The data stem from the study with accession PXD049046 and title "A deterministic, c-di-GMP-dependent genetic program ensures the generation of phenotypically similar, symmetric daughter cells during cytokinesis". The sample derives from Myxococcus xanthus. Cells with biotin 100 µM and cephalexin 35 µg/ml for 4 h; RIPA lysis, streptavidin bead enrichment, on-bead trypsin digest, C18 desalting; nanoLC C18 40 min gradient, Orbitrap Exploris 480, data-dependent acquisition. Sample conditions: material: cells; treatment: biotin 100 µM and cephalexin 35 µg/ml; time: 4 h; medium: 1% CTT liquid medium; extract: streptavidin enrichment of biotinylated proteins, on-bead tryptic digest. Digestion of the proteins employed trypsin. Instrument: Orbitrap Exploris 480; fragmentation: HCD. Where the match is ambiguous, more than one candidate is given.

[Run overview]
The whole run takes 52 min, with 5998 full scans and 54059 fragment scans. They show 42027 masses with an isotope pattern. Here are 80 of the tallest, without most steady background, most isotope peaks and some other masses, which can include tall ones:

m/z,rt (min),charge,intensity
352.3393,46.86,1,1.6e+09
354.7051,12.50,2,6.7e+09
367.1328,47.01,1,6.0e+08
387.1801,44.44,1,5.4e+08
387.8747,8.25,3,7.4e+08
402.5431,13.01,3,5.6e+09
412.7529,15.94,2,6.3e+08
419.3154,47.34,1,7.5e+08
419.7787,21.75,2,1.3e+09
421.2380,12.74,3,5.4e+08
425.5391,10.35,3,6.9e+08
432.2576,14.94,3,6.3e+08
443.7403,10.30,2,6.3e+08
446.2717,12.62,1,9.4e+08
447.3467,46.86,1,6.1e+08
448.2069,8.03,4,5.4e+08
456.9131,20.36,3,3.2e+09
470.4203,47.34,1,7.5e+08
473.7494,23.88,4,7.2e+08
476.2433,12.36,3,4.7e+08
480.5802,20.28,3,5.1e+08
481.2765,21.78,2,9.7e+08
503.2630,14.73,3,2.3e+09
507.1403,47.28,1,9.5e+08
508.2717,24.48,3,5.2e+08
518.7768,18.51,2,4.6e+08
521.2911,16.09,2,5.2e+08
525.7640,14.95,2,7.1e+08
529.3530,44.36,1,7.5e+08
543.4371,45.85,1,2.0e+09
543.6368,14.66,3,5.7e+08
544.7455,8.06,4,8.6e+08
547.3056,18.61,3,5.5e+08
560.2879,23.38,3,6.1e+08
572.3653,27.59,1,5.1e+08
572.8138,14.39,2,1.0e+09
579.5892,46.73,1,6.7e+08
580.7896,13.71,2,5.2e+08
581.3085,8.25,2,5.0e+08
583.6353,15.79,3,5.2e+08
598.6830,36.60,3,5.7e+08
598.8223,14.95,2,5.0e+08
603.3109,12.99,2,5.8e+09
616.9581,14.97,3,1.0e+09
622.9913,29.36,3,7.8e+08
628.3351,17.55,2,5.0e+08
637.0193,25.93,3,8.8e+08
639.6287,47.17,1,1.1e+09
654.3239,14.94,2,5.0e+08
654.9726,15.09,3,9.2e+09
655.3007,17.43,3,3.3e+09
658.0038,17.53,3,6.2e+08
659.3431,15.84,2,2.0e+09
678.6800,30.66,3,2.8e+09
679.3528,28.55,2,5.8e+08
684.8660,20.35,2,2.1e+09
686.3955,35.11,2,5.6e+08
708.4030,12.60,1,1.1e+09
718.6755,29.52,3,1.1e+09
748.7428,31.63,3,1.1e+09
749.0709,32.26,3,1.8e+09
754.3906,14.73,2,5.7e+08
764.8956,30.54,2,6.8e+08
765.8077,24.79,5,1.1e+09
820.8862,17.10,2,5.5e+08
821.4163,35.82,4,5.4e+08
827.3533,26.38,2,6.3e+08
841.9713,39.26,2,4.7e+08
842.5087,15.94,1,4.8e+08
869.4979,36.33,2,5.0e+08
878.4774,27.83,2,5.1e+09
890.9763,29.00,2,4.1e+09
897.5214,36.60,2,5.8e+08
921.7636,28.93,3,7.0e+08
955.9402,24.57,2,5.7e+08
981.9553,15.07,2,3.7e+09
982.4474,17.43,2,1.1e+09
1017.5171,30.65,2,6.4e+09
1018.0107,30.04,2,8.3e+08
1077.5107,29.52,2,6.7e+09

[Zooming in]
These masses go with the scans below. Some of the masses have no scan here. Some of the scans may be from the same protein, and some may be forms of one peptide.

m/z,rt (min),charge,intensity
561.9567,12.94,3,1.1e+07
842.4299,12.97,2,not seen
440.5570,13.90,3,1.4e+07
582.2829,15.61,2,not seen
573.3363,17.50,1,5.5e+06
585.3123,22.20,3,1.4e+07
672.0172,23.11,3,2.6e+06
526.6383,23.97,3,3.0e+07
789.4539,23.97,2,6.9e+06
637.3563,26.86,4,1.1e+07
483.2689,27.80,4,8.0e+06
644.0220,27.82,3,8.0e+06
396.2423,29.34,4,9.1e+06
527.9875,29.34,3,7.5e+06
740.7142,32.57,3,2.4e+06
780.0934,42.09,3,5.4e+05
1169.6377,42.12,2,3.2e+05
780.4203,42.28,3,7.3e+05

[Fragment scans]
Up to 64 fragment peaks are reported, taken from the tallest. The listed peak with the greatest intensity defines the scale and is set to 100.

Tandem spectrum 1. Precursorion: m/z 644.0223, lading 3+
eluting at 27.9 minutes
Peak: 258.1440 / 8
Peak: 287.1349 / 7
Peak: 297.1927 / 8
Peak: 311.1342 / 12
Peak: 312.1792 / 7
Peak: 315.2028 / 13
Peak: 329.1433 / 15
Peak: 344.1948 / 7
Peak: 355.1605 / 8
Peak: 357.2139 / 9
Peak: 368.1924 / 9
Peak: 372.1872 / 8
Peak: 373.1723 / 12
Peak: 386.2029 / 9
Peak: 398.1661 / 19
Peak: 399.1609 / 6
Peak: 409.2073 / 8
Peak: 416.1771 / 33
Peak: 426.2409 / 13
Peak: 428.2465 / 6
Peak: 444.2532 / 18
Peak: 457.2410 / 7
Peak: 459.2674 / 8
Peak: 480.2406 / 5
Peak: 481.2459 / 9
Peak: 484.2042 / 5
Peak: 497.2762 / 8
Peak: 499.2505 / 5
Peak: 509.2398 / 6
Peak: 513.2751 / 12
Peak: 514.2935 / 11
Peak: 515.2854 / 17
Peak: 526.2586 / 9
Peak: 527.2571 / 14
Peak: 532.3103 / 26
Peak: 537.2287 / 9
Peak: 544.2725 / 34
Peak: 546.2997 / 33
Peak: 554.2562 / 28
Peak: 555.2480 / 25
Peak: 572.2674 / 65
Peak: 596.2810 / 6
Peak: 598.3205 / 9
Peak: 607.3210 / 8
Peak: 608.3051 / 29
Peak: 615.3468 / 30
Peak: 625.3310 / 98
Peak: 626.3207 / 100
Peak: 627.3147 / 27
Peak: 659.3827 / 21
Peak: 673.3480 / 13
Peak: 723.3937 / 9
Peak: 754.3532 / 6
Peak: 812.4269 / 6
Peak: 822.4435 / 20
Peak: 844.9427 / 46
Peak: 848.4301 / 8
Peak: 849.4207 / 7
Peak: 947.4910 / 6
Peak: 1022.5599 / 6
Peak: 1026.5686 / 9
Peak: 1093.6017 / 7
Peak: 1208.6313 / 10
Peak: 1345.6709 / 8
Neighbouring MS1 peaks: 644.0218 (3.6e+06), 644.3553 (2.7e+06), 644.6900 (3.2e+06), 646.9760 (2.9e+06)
Best match: LKPFVHDASLYLSGQVR
ID confidence: 99%
Protein: Adenylosuccinate synthetase (purA, Q1D936)
Ions assigned:
y_15++ 844.9427
y_5+ 546.2997
y_6+ 659.3827
y_7+ 822.4435
y_12++ 673.3480
y_11+ 1208.6313
y_4+ 459.2674
y_10+ 1093.6017
y_9+ 1022.5599

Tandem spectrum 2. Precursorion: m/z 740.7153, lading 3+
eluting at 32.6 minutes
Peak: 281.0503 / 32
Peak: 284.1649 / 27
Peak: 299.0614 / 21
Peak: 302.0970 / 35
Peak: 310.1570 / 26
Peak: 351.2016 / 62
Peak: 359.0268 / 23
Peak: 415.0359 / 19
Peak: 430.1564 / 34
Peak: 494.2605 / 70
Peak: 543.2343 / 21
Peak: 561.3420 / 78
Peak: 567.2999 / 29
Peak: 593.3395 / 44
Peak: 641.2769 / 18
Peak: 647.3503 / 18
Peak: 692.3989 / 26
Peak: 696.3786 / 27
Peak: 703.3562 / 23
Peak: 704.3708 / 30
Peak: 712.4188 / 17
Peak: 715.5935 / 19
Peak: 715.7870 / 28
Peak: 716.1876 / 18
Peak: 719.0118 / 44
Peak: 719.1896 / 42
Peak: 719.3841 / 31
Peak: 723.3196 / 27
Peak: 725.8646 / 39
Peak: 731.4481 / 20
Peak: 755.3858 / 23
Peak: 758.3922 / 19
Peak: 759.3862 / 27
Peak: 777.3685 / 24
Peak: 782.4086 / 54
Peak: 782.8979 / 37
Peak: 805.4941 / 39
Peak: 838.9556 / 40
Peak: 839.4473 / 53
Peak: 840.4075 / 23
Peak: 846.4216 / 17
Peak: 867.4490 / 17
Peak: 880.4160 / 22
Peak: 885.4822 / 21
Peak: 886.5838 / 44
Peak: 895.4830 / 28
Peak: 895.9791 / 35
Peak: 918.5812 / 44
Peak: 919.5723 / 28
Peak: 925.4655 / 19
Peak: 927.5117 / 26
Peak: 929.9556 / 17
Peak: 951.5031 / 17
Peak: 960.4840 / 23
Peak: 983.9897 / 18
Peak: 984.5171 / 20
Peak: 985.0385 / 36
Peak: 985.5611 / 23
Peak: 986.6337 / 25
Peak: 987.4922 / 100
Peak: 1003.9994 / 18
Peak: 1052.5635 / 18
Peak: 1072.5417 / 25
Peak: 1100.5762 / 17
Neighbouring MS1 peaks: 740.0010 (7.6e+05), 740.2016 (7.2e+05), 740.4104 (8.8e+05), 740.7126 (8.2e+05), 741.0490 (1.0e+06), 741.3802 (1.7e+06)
Best match: DDAQLLISDNAHVIFPWHK via the M+1 peak
ID confidence: 80%
Protein: Adenylosuccinate synthetase (purA, Q1D936), if the peptide is right
Ions assigned:
y_13++ 782.4086
y_14++ 838.9556
y_12++ 725.8646
y_15++ isotope 895.9791
b_3+ 302.0970
b_4+ 430.1564
y_4+ 567.2999
y_15++ 895.4830
b_5+ 543.2343
y_18++ 1052.5635

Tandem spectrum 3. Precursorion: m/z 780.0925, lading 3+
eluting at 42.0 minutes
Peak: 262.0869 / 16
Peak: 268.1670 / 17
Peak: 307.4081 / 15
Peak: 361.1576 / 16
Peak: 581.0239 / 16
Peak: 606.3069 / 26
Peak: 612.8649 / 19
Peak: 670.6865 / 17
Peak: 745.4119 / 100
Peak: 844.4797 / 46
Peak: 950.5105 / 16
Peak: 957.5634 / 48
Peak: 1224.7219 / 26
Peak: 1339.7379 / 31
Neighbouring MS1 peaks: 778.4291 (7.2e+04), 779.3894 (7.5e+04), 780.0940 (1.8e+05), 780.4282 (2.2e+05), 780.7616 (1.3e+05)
Best match: TC(+57.02)VIGNGVVVDPAVLVGEIDALK
ID confidence: 90%
Protein: Adenylosuccinate synthetase (purA, Q1D936)
Ions assigned:
y_7+ 745.4119
y_9+ 957.5634
y_8+ 844.4797
y_13+ 1339.7379
y_12+ 1224.7219
y_12++ 612.8649
internal PAV 268.1670
b_2+ 262.0869
b_3+ 361.1576

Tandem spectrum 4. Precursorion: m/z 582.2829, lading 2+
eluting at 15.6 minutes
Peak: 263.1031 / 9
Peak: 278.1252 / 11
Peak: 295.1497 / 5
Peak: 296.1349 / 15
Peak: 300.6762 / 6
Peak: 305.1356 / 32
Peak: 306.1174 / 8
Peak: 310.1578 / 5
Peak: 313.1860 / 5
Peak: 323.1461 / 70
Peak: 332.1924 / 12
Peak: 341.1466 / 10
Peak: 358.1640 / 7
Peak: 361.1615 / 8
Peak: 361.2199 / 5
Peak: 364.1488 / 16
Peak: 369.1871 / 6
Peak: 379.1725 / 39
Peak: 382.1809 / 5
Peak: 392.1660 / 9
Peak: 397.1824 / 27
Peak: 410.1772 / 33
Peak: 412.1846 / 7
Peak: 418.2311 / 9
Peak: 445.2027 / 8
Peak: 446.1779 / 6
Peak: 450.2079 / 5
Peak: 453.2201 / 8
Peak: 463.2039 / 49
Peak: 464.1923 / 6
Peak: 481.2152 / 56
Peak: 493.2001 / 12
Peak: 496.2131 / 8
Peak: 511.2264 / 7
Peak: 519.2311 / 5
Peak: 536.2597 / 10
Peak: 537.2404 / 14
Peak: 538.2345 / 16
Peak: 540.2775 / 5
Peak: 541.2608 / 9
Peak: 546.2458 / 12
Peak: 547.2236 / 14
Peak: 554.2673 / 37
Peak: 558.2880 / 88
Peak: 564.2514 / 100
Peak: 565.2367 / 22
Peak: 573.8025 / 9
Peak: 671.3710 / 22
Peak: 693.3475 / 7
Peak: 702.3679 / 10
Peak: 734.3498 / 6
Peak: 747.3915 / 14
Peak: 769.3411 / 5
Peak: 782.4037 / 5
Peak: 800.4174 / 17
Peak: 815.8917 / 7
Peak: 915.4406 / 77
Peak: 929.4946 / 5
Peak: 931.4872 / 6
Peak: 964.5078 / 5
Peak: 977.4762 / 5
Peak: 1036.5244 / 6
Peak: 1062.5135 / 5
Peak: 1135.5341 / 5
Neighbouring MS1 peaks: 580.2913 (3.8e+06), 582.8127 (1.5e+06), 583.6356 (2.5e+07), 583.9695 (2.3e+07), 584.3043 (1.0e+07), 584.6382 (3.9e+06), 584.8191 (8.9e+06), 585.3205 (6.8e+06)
Best match: TFDELPENAK
ID confidence: 99%
Protein: Adenylosuccinate synthetase (purA, Q1D936)
Ions assigned:
y_5+ 558.2880
y_8+ 915.4406
y_6+ 671.3710
y_7+ 800.4174
b_3+ 364.1488
y_3+ 332.1924
internal PEN 341.1466
y_5-NH3+ 541.2608
internal PENA 412.1846
y_7-H2O+ 782.4037
y_5-H2O+ 540.2775
y_9+ 1062.5135

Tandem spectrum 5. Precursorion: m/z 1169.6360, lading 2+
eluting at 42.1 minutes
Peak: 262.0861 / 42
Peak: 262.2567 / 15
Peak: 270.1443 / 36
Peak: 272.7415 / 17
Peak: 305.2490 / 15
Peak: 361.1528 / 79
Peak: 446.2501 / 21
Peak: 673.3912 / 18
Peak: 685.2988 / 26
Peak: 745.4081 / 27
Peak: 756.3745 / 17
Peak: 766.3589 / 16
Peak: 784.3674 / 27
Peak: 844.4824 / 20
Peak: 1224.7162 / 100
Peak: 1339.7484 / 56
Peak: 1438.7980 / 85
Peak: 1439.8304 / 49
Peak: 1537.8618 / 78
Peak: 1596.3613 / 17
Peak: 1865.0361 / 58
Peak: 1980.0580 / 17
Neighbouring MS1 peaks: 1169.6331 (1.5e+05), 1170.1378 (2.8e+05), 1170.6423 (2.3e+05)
Same neutral mass as scan 3, in a different charge state and at about the same time. Recurring here: that scan's b_2+, b_3+, y_7+, y_8+, y_12+ and y_13+.
Best match: TC(+57.02)VIGNGVVVDPAVLVGEIDALK
ID confidence: 90%
Protein: Adenylosuccinate synthetase (purA, Q1D936)
Ions assigned:
y_12+ 1224.7162
y_14+ 1438.7980
b_3+ 361.1528
y_15+ 1537.8618
y_19+ 1865.0361
y_13+ 1339.7484
b_2+ 262.0861
b_8-NH3+ 784.3674
y_7+ 745.4081
b_7-NH3+ 685.2988
y_8+ 844.4824

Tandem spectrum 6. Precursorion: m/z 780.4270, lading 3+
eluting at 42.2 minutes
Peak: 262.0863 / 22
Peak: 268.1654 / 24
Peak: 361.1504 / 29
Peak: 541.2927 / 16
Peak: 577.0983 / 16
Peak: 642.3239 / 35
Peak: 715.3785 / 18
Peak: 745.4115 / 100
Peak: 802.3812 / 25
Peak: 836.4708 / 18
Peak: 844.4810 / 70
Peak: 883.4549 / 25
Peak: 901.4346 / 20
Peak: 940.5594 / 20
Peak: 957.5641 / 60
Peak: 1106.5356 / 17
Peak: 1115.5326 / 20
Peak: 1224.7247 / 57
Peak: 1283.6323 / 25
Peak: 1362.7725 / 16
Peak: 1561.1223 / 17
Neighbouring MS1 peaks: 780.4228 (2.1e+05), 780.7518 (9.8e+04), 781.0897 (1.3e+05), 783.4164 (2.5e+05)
Relative to scan 5, this peptide measures about 1.00 Da heavier. Shared peaks include scan 5's b_2+, y_7+, y_8+ and y_12+.
Best match: TC(+57.02)VIGN(+0.98)GVVVDPAVLVGEIDALK
ID confidence: 80%
Protein: Adenylosuccinate synthetase (purA, Q1D936), if the peptide is right
Ions assigned:
y_7+ 745.4115
y_8+ 844.4810
y_9+ 957.5641
y_12+ 1224.7247
b_8+ 802.3812
b_13+ 1283.6323
internal PAV 268.1654
b_2+ 262.0863

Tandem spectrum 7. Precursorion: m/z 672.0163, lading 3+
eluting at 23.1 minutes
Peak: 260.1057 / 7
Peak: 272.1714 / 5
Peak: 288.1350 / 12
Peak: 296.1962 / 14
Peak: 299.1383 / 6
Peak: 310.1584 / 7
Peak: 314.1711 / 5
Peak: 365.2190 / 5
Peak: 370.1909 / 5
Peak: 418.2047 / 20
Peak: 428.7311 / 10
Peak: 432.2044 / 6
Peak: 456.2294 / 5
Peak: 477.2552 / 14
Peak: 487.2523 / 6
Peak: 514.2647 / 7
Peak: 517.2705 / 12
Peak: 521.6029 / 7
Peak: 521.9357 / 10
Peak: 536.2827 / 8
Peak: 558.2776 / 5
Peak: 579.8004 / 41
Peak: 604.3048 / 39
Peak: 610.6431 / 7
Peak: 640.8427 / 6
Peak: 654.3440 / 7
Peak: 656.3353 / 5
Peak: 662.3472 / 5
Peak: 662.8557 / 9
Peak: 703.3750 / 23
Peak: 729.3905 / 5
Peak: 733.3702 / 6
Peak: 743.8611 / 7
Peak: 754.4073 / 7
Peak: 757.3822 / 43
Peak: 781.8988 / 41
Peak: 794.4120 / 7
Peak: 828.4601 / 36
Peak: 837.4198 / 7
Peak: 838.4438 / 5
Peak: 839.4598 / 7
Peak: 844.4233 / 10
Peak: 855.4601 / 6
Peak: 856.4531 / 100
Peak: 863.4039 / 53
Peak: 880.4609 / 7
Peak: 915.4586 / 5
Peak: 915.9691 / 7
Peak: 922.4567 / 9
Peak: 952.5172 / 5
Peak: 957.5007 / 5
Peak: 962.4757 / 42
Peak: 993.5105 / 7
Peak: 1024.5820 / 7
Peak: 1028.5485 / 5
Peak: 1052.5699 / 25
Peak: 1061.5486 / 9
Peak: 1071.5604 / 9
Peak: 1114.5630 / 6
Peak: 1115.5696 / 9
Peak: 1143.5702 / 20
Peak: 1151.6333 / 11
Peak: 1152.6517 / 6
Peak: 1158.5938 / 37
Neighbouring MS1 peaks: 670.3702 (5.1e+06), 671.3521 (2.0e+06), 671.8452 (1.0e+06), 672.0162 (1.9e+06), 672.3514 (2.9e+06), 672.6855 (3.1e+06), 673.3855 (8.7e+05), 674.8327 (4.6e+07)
Best match: RVEEVSGVPVVC(+57.02)VSVGADR
ID confidence: 99%
Protein: Adenylosuccinate synthetase (purA, Q1D936)
Ions assigned:
b_8+ 856.4531
y_8+ 863.4039
b_7+ 757.3822
y_9+ 962.4757
y_11++ 579.8004
y_6+ 604.3048
y_11+ 1158.5938
a_8+ 828.4601
b_10+ 1052.5699
y_7+ 703.3750
y_4+ 418.2047
b_9++ 477.2552
internal VPV 296.1962
y_5+ 517.2705
b_11+ 1151.6333
b_8++ 428.7311
y_10+ 1061.5486
internal VC(+57.02) 260.1057
a_10+ 1024.5820
b_4+ 514.2647
y_8++ 432.2044
b_7-H2O++ 370.1909
internal PVVC(+57.02) 456.2294
b_12++ 656.3353
a_7+ 729.3905
b_8-H2O+ 838.4438

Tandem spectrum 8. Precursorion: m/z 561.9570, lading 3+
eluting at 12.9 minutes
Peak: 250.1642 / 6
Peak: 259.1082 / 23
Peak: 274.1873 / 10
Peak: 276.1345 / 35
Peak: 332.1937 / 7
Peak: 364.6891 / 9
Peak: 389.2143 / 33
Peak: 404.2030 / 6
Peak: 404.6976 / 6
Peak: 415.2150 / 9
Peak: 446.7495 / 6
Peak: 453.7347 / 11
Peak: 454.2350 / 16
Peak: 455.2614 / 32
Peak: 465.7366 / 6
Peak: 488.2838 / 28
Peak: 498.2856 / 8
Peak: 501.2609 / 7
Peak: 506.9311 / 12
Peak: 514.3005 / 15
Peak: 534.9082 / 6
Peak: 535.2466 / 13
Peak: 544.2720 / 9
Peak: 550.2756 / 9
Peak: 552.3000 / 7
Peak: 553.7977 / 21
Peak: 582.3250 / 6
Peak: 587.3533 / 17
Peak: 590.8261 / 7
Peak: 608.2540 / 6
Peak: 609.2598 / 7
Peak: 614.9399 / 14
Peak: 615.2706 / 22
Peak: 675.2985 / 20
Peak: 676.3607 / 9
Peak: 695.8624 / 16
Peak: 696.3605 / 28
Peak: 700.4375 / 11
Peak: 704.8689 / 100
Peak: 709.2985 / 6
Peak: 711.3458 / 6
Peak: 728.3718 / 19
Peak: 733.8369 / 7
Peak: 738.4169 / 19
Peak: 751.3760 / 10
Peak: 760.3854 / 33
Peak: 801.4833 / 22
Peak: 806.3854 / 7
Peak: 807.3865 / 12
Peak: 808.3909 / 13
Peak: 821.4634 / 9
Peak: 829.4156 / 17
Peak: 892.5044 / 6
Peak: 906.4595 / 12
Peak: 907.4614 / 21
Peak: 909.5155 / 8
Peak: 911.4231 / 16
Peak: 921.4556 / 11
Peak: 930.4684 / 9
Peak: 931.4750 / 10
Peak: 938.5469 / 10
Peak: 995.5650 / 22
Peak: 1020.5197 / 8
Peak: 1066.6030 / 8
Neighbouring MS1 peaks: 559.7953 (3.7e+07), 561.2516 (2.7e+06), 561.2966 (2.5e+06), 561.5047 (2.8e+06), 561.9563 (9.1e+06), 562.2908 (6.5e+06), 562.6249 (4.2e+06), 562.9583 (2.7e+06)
Best match: FQGGNNAGHTLVVGGQK
ID confidence: 99%
Protein: Adenylosuccinate synthetase (purA, Q1D936)
Ions assigned:
y_15++ 704.8689
b_2+ 276.1345
y_4+ 389.2143
y_15-NH3++ 696.3605
y_5+ 488.2838
b_2-NH3+ 259.1082
y_8+ 801.4833
y_10+ 995.5650
y_6+ 587.3533
y_15-H2O++ 695.8624
y_7+ 700.4375
y_9+ 938.5469
y_14++ 676.3607
y_10++ 498.2856
y_11+ 1066.6030
y_12++ 590.8261
y_3+ 332.1937

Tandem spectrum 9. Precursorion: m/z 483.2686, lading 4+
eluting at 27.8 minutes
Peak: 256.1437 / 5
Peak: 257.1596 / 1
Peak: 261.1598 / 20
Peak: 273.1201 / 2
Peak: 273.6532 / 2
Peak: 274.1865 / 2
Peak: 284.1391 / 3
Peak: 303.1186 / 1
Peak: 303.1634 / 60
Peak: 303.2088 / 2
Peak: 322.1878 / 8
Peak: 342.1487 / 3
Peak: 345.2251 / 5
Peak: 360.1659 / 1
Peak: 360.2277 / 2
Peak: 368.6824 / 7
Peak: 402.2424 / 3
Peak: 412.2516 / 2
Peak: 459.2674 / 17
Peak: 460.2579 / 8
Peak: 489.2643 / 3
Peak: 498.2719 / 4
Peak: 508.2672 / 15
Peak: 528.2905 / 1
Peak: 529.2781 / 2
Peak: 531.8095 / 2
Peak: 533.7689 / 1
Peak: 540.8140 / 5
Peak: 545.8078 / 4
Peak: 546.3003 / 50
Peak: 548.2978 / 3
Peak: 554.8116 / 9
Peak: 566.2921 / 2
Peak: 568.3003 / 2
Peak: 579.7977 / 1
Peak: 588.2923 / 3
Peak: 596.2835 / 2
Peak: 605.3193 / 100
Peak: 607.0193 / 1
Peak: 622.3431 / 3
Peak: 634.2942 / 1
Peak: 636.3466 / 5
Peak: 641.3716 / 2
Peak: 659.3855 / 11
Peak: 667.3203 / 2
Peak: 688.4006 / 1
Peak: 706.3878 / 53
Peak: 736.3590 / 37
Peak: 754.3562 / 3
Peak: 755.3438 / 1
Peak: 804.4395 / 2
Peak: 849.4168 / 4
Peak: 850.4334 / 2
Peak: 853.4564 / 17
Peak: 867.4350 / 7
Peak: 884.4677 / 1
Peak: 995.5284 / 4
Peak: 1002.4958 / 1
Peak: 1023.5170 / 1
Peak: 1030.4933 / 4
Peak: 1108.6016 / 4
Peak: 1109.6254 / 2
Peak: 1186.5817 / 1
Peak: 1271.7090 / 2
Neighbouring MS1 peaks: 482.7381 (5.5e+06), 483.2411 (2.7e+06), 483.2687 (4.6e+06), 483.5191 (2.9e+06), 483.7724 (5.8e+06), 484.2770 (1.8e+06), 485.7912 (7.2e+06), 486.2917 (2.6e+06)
The same neutral mass as scan 1, in a different charge state and at about the same time. Shared peaks include scan 1's y_4+, y_5+ and y_6+.
Best match: LKPFVHDASLYLSGQVR
ID confidence: 90%
Protein: Adenylosuccinate synthetase (purA, Q1D936)
Ions assigned:
y_5+ 546.3003
y_4+ 459.2674
y_6+ 659.3855
b_10++ 554.8116
b_11++ 636.3466
b_10-H2O++ 545.8078
b_9++ 498.2719
b_10+ 1108.6016
b_9+ 995.5284
y_3+ 402.2424
b_9-H2O++ 489.2643
y_5++ 273.6532
y_6-H2O+ 641.3716
y_2+ 274.1865
y_5-NH3+ 529.2781
internal PFVHDA 667.3203
internal SGQ 273.1201
internal PFVHD 596.2835
y_7-H2O+ 804.4395
y_5-H2O+ 528.2905
y_2-NH3+ 257.1596
Further peaks fit a co-eluting peptide: IFVFDVAR, charge 2, m/z 483.78; its peaks: b_2+ 261.1598, y_3+ 345.2251, b_3+ 360.2277, y_6+ 706.3878, y_7+ 853.4564

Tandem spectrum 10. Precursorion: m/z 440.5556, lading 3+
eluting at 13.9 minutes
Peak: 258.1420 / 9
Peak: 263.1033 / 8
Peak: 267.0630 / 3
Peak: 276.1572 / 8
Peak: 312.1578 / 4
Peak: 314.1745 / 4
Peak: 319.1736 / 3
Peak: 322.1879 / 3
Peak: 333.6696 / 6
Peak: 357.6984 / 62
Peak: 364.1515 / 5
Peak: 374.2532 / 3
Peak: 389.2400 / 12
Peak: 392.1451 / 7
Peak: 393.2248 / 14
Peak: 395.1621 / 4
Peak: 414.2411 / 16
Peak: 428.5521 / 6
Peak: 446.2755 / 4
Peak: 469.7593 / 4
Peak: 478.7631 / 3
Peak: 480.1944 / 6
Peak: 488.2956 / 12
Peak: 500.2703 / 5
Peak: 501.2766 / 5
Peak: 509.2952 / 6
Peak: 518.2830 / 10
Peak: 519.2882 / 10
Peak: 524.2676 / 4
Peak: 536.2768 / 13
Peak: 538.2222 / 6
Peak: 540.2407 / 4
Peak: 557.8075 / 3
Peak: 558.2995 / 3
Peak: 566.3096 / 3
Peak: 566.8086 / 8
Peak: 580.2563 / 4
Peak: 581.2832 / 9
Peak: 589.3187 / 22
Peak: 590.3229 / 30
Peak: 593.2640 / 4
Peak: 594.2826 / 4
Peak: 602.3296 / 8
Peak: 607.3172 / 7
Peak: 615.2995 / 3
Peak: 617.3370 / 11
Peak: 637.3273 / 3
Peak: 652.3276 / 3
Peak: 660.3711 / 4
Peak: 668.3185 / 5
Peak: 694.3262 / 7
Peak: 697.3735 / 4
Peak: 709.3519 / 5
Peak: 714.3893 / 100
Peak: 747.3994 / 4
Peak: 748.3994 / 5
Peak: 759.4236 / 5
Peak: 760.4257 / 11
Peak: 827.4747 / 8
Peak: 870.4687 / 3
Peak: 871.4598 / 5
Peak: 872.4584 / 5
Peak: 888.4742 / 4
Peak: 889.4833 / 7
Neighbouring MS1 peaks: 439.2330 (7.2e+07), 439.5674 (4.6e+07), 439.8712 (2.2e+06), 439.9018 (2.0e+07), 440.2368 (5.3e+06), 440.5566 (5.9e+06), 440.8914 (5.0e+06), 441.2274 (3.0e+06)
Against scan 4, this peptide measures about 156.09 Da heavier. Shared peaks include scan 4's b_3+. Shifted by that mass: that scan's y_3+ to 488.2956 (y_4+ here), y_5+ to 714.3893 (y_6+ here), y_6+ to 827.4747 (y_7+ here).
Best match: TFDELPENAKR
ID confidence: 99%
Protein: Adenylosuccinate synthetase (purA, Q1D936)
Ions assigned:
y_6+ 714.3893
y_6++ 357.6984
y_7++ 414.2411
y_9++ 536.2768
y_4+ 488.2956
y_5+ 617.3370
internal FD 263.1033
y_7+ 827.4747
internal FDE 392.1451
b_3+ 364.1515
y_8-H2O++ 469.7593
y_3+ 374.2532
y_8++ 478.7631
Further peaks fit a co-eluting peptide: NADKQGLAELEK, charge 3, m/z 439.23; its peaks: y_2+ 276.1572, y_3+ 389.2400, y_4+ 518.2830, y_5+ 589.3187, y_7+ 759.4236

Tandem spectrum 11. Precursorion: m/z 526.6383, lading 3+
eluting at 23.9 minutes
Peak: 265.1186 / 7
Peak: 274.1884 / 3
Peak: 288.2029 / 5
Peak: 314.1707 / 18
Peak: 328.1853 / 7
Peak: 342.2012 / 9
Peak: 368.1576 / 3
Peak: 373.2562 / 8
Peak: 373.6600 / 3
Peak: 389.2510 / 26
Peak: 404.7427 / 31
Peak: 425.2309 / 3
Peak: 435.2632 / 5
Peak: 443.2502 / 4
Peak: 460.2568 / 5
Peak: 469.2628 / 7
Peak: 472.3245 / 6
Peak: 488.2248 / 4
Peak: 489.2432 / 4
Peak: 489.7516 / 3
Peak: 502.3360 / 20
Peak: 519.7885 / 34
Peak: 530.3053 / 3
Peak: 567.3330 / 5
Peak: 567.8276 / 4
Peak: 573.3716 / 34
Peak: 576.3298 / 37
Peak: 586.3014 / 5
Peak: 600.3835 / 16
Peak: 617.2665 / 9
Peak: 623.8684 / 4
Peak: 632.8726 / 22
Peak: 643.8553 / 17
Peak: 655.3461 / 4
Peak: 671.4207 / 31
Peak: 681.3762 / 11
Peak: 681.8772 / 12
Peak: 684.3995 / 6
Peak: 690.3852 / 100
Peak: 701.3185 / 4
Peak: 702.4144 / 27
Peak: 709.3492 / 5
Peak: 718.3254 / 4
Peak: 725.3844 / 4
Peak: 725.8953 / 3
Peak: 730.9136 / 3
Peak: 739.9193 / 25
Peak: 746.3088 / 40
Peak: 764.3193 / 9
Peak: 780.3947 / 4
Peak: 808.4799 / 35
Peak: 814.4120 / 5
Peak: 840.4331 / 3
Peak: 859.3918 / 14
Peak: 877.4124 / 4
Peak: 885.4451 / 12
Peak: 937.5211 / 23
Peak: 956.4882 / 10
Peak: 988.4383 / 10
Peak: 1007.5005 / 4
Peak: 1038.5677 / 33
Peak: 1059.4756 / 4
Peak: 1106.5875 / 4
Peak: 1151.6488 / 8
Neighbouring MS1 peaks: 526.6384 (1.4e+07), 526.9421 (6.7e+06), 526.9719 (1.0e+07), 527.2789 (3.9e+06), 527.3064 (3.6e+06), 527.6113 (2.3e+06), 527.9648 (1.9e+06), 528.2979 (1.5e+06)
Best match: VVDLLTEHAQVVVR
ID confidence: 99%
Protein: Adenylosuccinate synthetase (purA, Q1D936)
Ions assigned:
y_12++ 690.3852
y_10++ 576.3298
y_7+ 808.4799
y_9++ 519.7885
y_9+ 1038.5677
y_6+ 671.4207
y_7++ 404.7427
y_13++ 739.9193
y_8+ 937.5211
y_11++ 632.8726
b_3+ 314.1707
b_12-H2O++ 643.8553
y_5+ 600.3835
y_12-NH3++ 681.8772
y_12-H2O++ 681.3762
internal DLL 342.2012
y_3+ 373.2562
y_10+ 1151.6488
internal VDL 328.1853
y_8++ 469.2628
y_4+ 472.3245
y_8-H2O++ 460.2568
internal DLLT 443.2502
b_10+ 1106.5875
y_11-H2O++ 623.8684
y_2+ 274.1884
y_13-H2O++ 730.9136
internal TEH 368.1576
Further peaks fit a co-eluting peptide: EYGREEIEAITLR, charge 3, m/z 526.94; its peaks: y_2+ 288.2029, y_3+ 389.2510, y_4+ 502.3360, y_5+ 573.3716, y_6+ 702.4144, b_6+ 764.3193

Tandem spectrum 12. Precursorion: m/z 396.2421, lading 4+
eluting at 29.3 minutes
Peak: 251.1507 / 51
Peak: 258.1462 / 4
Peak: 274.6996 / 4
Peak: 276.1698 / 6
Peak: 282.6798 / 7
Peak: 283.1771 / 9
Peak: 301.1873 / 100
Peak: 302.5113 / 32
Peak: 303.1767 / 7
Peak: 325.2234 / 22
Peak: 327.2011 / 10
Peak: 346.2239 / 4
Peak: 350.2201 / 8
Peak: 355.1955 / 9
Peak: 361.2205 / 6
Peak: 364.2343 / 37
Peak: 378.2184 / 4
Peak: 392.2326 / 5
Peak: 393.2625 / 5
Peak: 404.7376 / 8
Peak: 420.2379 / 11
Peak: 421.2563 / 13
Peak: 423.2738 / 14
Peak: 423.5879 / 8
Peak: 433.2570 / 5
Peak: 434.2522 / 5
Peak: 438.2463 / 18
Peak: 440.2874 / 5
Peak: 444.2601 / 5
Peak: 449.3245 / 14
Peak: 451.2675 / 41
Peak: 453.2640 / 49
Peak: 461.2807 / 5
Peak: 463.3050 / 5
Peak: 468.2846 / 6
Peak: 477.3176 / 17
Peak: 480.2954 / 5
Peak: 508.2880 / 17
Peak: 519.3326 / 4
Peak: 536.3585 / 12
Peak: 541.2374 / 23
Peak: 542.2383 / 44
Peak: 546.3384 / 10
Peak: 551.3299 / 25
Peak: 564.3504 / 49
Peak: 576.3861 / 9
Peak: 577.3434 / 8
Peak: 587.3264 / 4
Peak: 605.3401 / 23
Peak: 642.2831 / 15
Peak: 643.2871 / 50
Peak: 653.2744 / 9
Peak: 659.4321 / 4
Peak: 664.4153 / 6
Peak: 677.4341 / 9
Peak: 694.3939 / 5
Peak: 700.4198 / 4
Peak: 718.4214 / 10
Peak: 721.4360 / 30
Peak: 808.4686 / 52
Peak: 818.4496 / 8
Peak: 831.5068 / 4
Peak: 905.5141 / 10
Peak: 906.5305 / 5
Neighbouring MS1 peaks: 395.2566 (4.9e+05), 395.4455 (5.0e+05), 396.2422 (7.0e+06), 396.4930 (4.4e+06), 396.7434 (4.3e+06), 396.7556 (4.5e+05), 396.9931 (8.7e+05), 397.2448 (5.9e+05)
Best match: TVLHLIPSGILHPGK
ID confidence: 99%
Protein: Adenylosuccinate synthetase (purA, Q1D936)
Ions assigned:
y_3+ 301.1873
y_8+ 808.4686
internal LH 251.1507
b_5+ 564.3504
y_9++ 453.2640
b_4+ 451.2675
internal LHL 364.2343
y_9+++ 302.5113
y_7+ 721.4360
y_5+ 551.3299
internal PSGILH 605.3401
y_4+ 438.2463
internal LHLI 477.3176
a_4+ 423.2738
internal GILH 421.2563
a_5+ 536.3585
y_4-H2O+ 420.2379
y_9+ 905.5141
b_5-H2O+ 546.3384
b_14++ 718.4214
y_3-H2O+ 283.1771
internal IPSG 355.1955
b_6+ 677.4341
y_8++ 404.7376
internal VLH 350.2201
y_12+++ 423.5879
b_5++ 282.6798
y_7++ 361.2205
internal PSGIL 468.2846
y_6+ 664.4153
y_5++ 276.1698
b_4-H2O+ 433.2570
y_9-H2O++ 444.2601
y_13+++ 461.2807
internal VLHL 463.3050
internal SGI 258.1462

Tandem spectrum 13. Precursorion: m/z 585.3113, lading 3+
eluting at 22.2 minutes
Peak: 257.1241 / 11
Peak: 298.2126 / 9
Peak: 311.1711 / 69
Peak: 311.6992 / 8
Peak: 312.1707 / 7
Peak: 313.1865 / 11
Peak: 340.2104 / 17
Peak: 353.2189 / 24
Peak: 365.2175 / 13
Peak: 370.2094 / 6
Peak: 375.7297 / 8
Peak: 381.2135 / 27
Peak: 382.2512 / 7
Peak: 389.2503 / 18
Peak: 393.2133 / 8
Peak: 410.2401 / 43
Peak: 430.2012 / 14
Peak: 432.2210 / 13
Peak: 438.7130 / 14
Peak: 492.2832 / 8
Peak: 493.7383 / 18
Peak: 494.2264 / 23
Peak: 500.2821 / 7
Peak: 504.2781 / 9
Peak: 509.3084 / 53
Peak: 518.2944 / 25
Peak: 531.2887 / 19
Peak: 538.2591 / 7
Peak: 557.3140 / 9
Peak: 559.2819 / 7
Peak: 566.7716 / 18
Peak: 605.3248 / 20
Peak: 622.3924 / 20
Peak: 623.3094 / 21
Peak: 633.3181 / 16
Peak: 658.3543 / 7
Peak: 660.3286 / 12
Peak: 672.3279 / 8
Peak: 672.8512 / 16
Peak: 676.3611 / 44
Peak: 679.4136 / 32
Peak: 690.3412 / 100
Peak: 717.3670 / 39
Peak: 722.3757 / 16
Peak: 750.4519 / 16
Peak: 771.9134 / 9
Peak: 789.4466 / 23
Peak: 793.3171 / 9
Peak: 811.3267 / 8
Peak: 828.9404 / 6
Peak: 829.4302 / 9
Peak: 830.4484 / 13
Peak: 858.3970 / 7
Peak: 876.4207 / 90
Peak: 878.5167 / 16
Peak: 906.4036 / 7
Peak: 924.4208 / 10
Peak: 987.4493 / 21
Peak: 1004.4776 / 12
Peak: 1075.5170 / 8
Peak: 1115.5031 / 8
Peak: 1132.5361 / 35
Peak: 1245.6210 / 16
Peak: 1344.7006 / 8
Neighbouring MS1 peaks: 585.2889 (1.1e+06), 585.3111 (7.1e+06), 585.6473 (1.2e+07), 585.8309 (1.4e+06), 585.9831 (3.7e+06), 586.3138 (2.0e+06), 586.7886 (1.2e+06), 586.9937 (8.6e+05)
Best match: PNVVVIGAQWGDEGKGK
ID confidence: 99%
Protein: Adenylosuccinate synthetase (purA, Q1D936)
Ions assigned:
y_7+ 690.3412
y_8+ 876.4207
b_3+ 311.1711
b_5+ 509.3084
b_4+ 410.2401
y_11+ 1132.5361
b_7+ 679.4136
y_5+ 518.2944
y_9-NH3++ 494.2264
y_9-NH3+ 987.4493
y_12++ 623.3094
b_6+ 622.3924
y_11++ 566.7716
y_9-H2O++ 493.7383
y_4+ 389.2503
b_9+ 878.5167
b_8+ 750.4519
y_6+ 633.3181
y_12+ 1245.6210
y_14++ 722.3757
y_13++ 672.8512
y_8-NH3++ 430.2012
y_8++ 438.7130
y_9+ 1004.4776
internal NVV 313.1865
internal GAQ 257.1241
y_15++ 771.9134
internal VVV 298.2126
b_5-NH3+ 492.2832
y_13+ 1344.7006
y_10+ 1075.5170
y_7-H2O+ 672.3279
b_4-NH3+ 393.2133
y_11-NH3+ 1115.5031
y_5-H2O+ 500.2821
y_10++ 538.2591
internal IGAQ 370.2094
y_16++ 828.9404

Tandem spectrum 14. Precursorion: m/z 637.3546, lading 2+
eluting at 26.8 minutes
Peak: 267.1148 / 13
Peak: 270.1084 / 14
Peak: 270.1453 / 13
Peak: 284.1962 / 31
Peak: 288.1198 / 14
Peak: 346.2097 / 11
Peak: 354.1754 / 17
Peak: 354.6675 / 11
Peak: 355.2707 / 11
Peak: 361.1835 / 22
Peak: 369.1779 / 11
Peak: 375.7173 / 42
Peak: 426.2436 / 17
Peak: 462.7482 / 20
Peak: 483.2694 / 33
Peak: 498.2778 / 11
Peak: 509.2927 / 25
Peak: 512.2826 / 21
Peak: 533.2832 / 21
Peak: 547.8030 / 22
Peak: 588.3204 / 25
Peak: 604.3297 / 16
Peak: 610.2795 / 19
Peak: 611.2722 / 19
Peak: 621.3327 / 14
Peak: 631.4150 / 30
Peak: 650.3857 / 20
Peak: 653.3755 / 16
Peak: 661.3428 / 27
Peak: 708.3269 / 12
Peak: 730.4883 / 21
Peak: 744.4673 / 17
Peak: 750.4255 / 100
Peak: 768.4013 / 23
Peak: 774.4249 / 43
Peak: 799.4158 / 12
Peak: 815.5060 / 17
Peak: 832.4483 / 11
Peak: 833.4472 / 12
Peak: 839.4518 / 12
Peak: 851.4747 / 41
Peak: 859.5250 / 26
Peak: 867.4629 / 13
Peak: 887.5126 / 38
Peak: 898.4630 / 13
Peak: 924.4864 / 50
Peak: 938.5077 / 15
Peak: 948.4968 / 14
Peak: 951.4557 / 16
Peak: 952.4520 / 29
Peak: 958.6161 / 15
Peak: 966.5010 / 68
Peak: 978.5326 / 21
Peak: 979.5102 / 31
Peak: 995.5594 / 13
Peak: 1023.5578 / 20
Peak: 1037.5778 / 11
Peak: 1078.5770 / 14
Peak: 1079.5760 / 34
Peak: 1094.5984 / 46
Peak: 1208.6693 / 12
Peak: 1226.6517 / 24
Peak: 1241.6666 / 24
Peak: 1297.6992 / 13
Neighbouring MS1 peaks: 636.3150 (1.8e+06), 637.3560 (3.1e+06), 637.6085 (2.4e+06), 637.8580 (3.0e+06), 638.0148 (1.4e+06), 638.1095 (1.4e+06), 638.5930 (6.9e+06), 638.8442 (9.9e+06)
Best match: GETVLLQNPFR
ID confidence: 85%
Protein: Adenylosuccinate synthetase (purA, Q1D936)
Ions assigned:
y_6+ 774.4249
y_7+ 887.5126
y_5+ 661.3428
y_4+ 533.2832
b_3+ 288.1198
b_3-H2O+ 270.1084
b_4-H2O+ 369.1779

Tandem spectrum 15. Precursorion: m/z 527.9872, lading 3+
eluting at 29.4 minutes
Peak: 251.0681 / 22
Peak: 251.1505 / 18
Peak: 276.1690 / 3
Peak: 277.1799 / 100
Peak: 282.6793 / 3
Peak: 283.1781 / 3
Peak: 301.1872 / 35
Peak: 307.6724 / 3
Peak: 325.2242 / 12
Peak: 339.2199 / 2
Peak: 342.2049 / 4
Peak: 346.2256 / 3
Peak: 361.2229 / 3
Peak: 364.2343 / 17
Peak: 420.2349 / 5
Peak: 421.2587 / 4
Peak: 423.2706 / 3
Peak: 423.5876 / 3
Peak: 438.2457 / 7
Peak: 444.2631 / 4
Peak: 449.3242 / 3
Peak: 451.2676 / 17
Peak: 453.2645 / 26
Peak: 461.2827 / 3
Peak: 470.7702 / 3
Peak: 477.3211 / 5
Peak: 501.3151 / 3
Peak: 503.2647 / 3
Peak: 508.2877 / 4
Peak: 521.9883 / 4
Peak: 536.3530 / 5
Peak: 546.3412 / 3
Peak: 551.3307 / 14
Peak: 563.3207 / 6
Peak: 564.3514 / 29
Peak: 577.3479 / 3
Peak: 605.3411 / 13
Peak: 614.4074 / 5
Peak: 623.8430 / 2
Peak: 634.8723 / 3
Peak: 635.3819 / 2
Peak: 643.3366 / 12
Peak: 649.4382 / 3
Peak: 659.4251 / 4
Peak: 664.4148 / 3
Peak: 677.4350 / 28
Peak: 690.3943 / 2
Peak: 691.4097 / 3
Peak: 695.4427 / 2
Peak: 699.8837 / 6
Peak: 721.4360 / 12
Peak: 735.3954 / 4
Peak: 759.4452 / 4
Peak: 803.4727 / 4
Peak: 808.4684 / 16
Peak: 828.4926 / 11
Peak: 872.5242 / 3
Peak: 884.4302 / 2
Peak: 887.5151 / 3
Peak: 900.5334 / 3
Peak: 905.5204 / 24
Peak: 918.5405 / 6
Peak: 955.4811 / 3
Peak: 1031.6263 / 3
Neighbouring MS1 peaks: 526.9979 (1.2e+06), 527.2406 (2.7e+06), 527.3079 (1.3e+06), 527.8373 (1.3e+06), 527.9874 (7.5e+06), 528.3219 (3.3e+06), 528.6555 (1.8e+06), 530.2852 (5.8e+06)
Same neutral mass as scan 12, at another charge and at about the same time. Recurring here: scan 12's y_6+, y_7+, y_7++, y_8+, y_9+, y_9++, y_12+++ and y_13+++.
Best match: TVLHLIPSGILHPGK
ID confidence: 99%
Protein: Adenylosuccinate synthetase (purA, Q1D936)
Ions assigned:
y_3+ 301.1872
b_5+ 564.3514
b_6+ 677.4350
y_9++ 453.2645
y_9+ 905.5204
internal LH 251.1505
internal LHL 364.2343
b_4+ 451.2676
y_8+ 808.4684
y_5+ 551.3307
internal PSGILH 605.3411
y_7+ 721.4360
y_4+ 438.2457
b_9+ 918.5405
y_4-H2O+ 420.2349
a_5+ 536.3530
internal LHLI 477.3211
internal GILH 421.2587
b_6-H2O+ 659.4251
precursor-H2O+++ 521.9883
y_9-H2O++ 444.2631
y_9-H2O+ 887.5151
y_12+++ 423.5876
a_4+ 423.2706
y_7++ 361.2229
y_12++ 634.8723
b_9-H2O+ 900.5334
b_5-H2O+ 546.3412
b_10+ 1031.6263
y_6+ 664.4148
y_3-H2O+ 283.1781
b_5++ 282.6793
y_5++ 276.1690
y_13+++ 461.2827
a_6+ 649.4382
b_6++ 339.2199

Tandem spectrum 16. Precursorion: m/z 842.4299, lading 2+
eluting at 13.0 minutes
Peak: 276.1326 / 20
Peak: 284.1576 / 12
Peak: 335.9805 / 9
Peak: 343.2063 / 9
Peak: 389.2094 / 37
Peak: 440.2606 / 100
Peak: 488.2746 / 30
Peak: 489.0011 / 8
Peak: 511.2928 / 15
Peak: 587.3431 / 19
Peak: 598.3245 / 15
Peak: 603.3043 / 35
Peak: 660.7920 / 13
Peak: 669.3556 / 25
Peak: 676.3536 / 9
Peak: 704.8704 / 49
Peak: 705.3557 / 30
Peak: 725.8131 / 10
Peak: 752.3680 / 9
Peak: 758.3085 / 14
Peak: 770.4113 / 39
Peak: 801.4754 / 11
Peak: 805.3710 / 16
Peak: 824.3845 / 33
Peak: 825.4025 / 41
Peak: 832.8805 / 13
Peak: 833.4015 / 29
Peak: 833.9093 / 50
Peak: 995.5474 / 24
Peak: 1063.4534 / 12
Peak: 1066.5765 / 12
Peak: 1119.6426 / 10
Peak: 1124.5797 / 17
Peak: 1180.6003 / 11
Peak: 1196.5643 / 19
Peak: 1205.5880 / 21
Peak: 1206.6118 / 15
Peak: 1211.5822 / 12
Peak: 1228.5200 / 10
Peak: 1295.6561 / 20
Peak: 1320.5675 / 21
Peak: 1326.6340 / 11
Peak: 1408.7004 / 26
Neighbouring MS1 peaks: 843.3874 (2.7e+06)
The same neutral mass as scan 8, at another charge and at about the same time. The peaks in common include scan 8's b_2+, y_4+, y_5+, y_6+, y_8+, y_10+, y_14++ and y_15++.
Best match: FQGGNNAGHTLVVGGQK
ID confidence: 99%
Protein: Adenylosuccinate synthetase (purA, Q1D936)
Ions assigned:
precursor-NH3++ 833.9093
y_15++ 704.8704
y_4+ 389.2094
y_5+ 488.2746
b_15++ 705.3557
y_15+ 1408.7004
y_10+ 995.5474
b_2+ 276.1326
b_13+ 1295.6561
y_6+ 587.3431
b_12+ 1196.5643
y_11+ 1066.5765
y_8+ 801.4754
y_14++ 676.3536

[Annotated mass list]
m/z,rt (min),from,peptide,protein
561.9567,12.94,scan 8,FQGGNNAGHTLVVGGQK,purA
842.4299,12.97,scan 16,FQGGNNAGHTLVVGGQK,purA
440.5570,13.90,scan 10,TFDELPENAKR,purA
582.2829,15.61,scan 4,TFDELPENAK,purA
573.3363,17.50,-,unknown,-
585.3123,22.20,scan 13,PNVVVIGAQWGDEGKGK,purA
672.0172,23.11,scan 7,RVEEVSGVPVVC(+57.02)VSVGADR,purA
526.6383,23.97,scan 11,VVDLLTEHAQVVVR,purA
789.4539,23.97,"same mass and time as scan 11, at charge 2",VVDLLTEHAQVVVR,purA
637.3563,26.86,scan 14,GETVLLQNPFR,purA
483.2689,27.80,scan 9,LKPFVHDASLYLSGQVR,purA
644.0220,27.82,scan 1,LKPFVHDASLYLSGQVR,purA
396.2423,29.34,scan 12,TVLHLIPSGILHPGK,purA
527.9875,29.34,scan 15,TVLHLIPSGILHPGK,purA
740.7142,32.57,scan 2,DDAQLLISDNAHVIFPWHK via the M+1 peak (uncertain),"purA, if the peptide is right"
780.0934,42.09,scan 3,TC(+57.02)VIGNGVVVDPAVLVGEIDALK,purA
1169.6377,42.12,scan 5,TC(+57.02)VIGNGVVVDPAVLVGEIDALK,purA
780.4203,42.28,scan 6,TC(+57.02)VIGN(+0.98)GVVVDPAVLVGEIDALK (uncertain),"purA, if the peptide is right"

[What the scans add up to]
- Scans 1, 3, 4, 5, 7, 8, 9, 10, 11, 12, 13, 14, 15 and 16: 10 peptides of Adenylosuccinate synthetase (purA, Q1D936). These scans cover residues 2-87, 203-219, 392-402 and 406-435 of its 436 residues. Scans 2 and 6 may belong here too.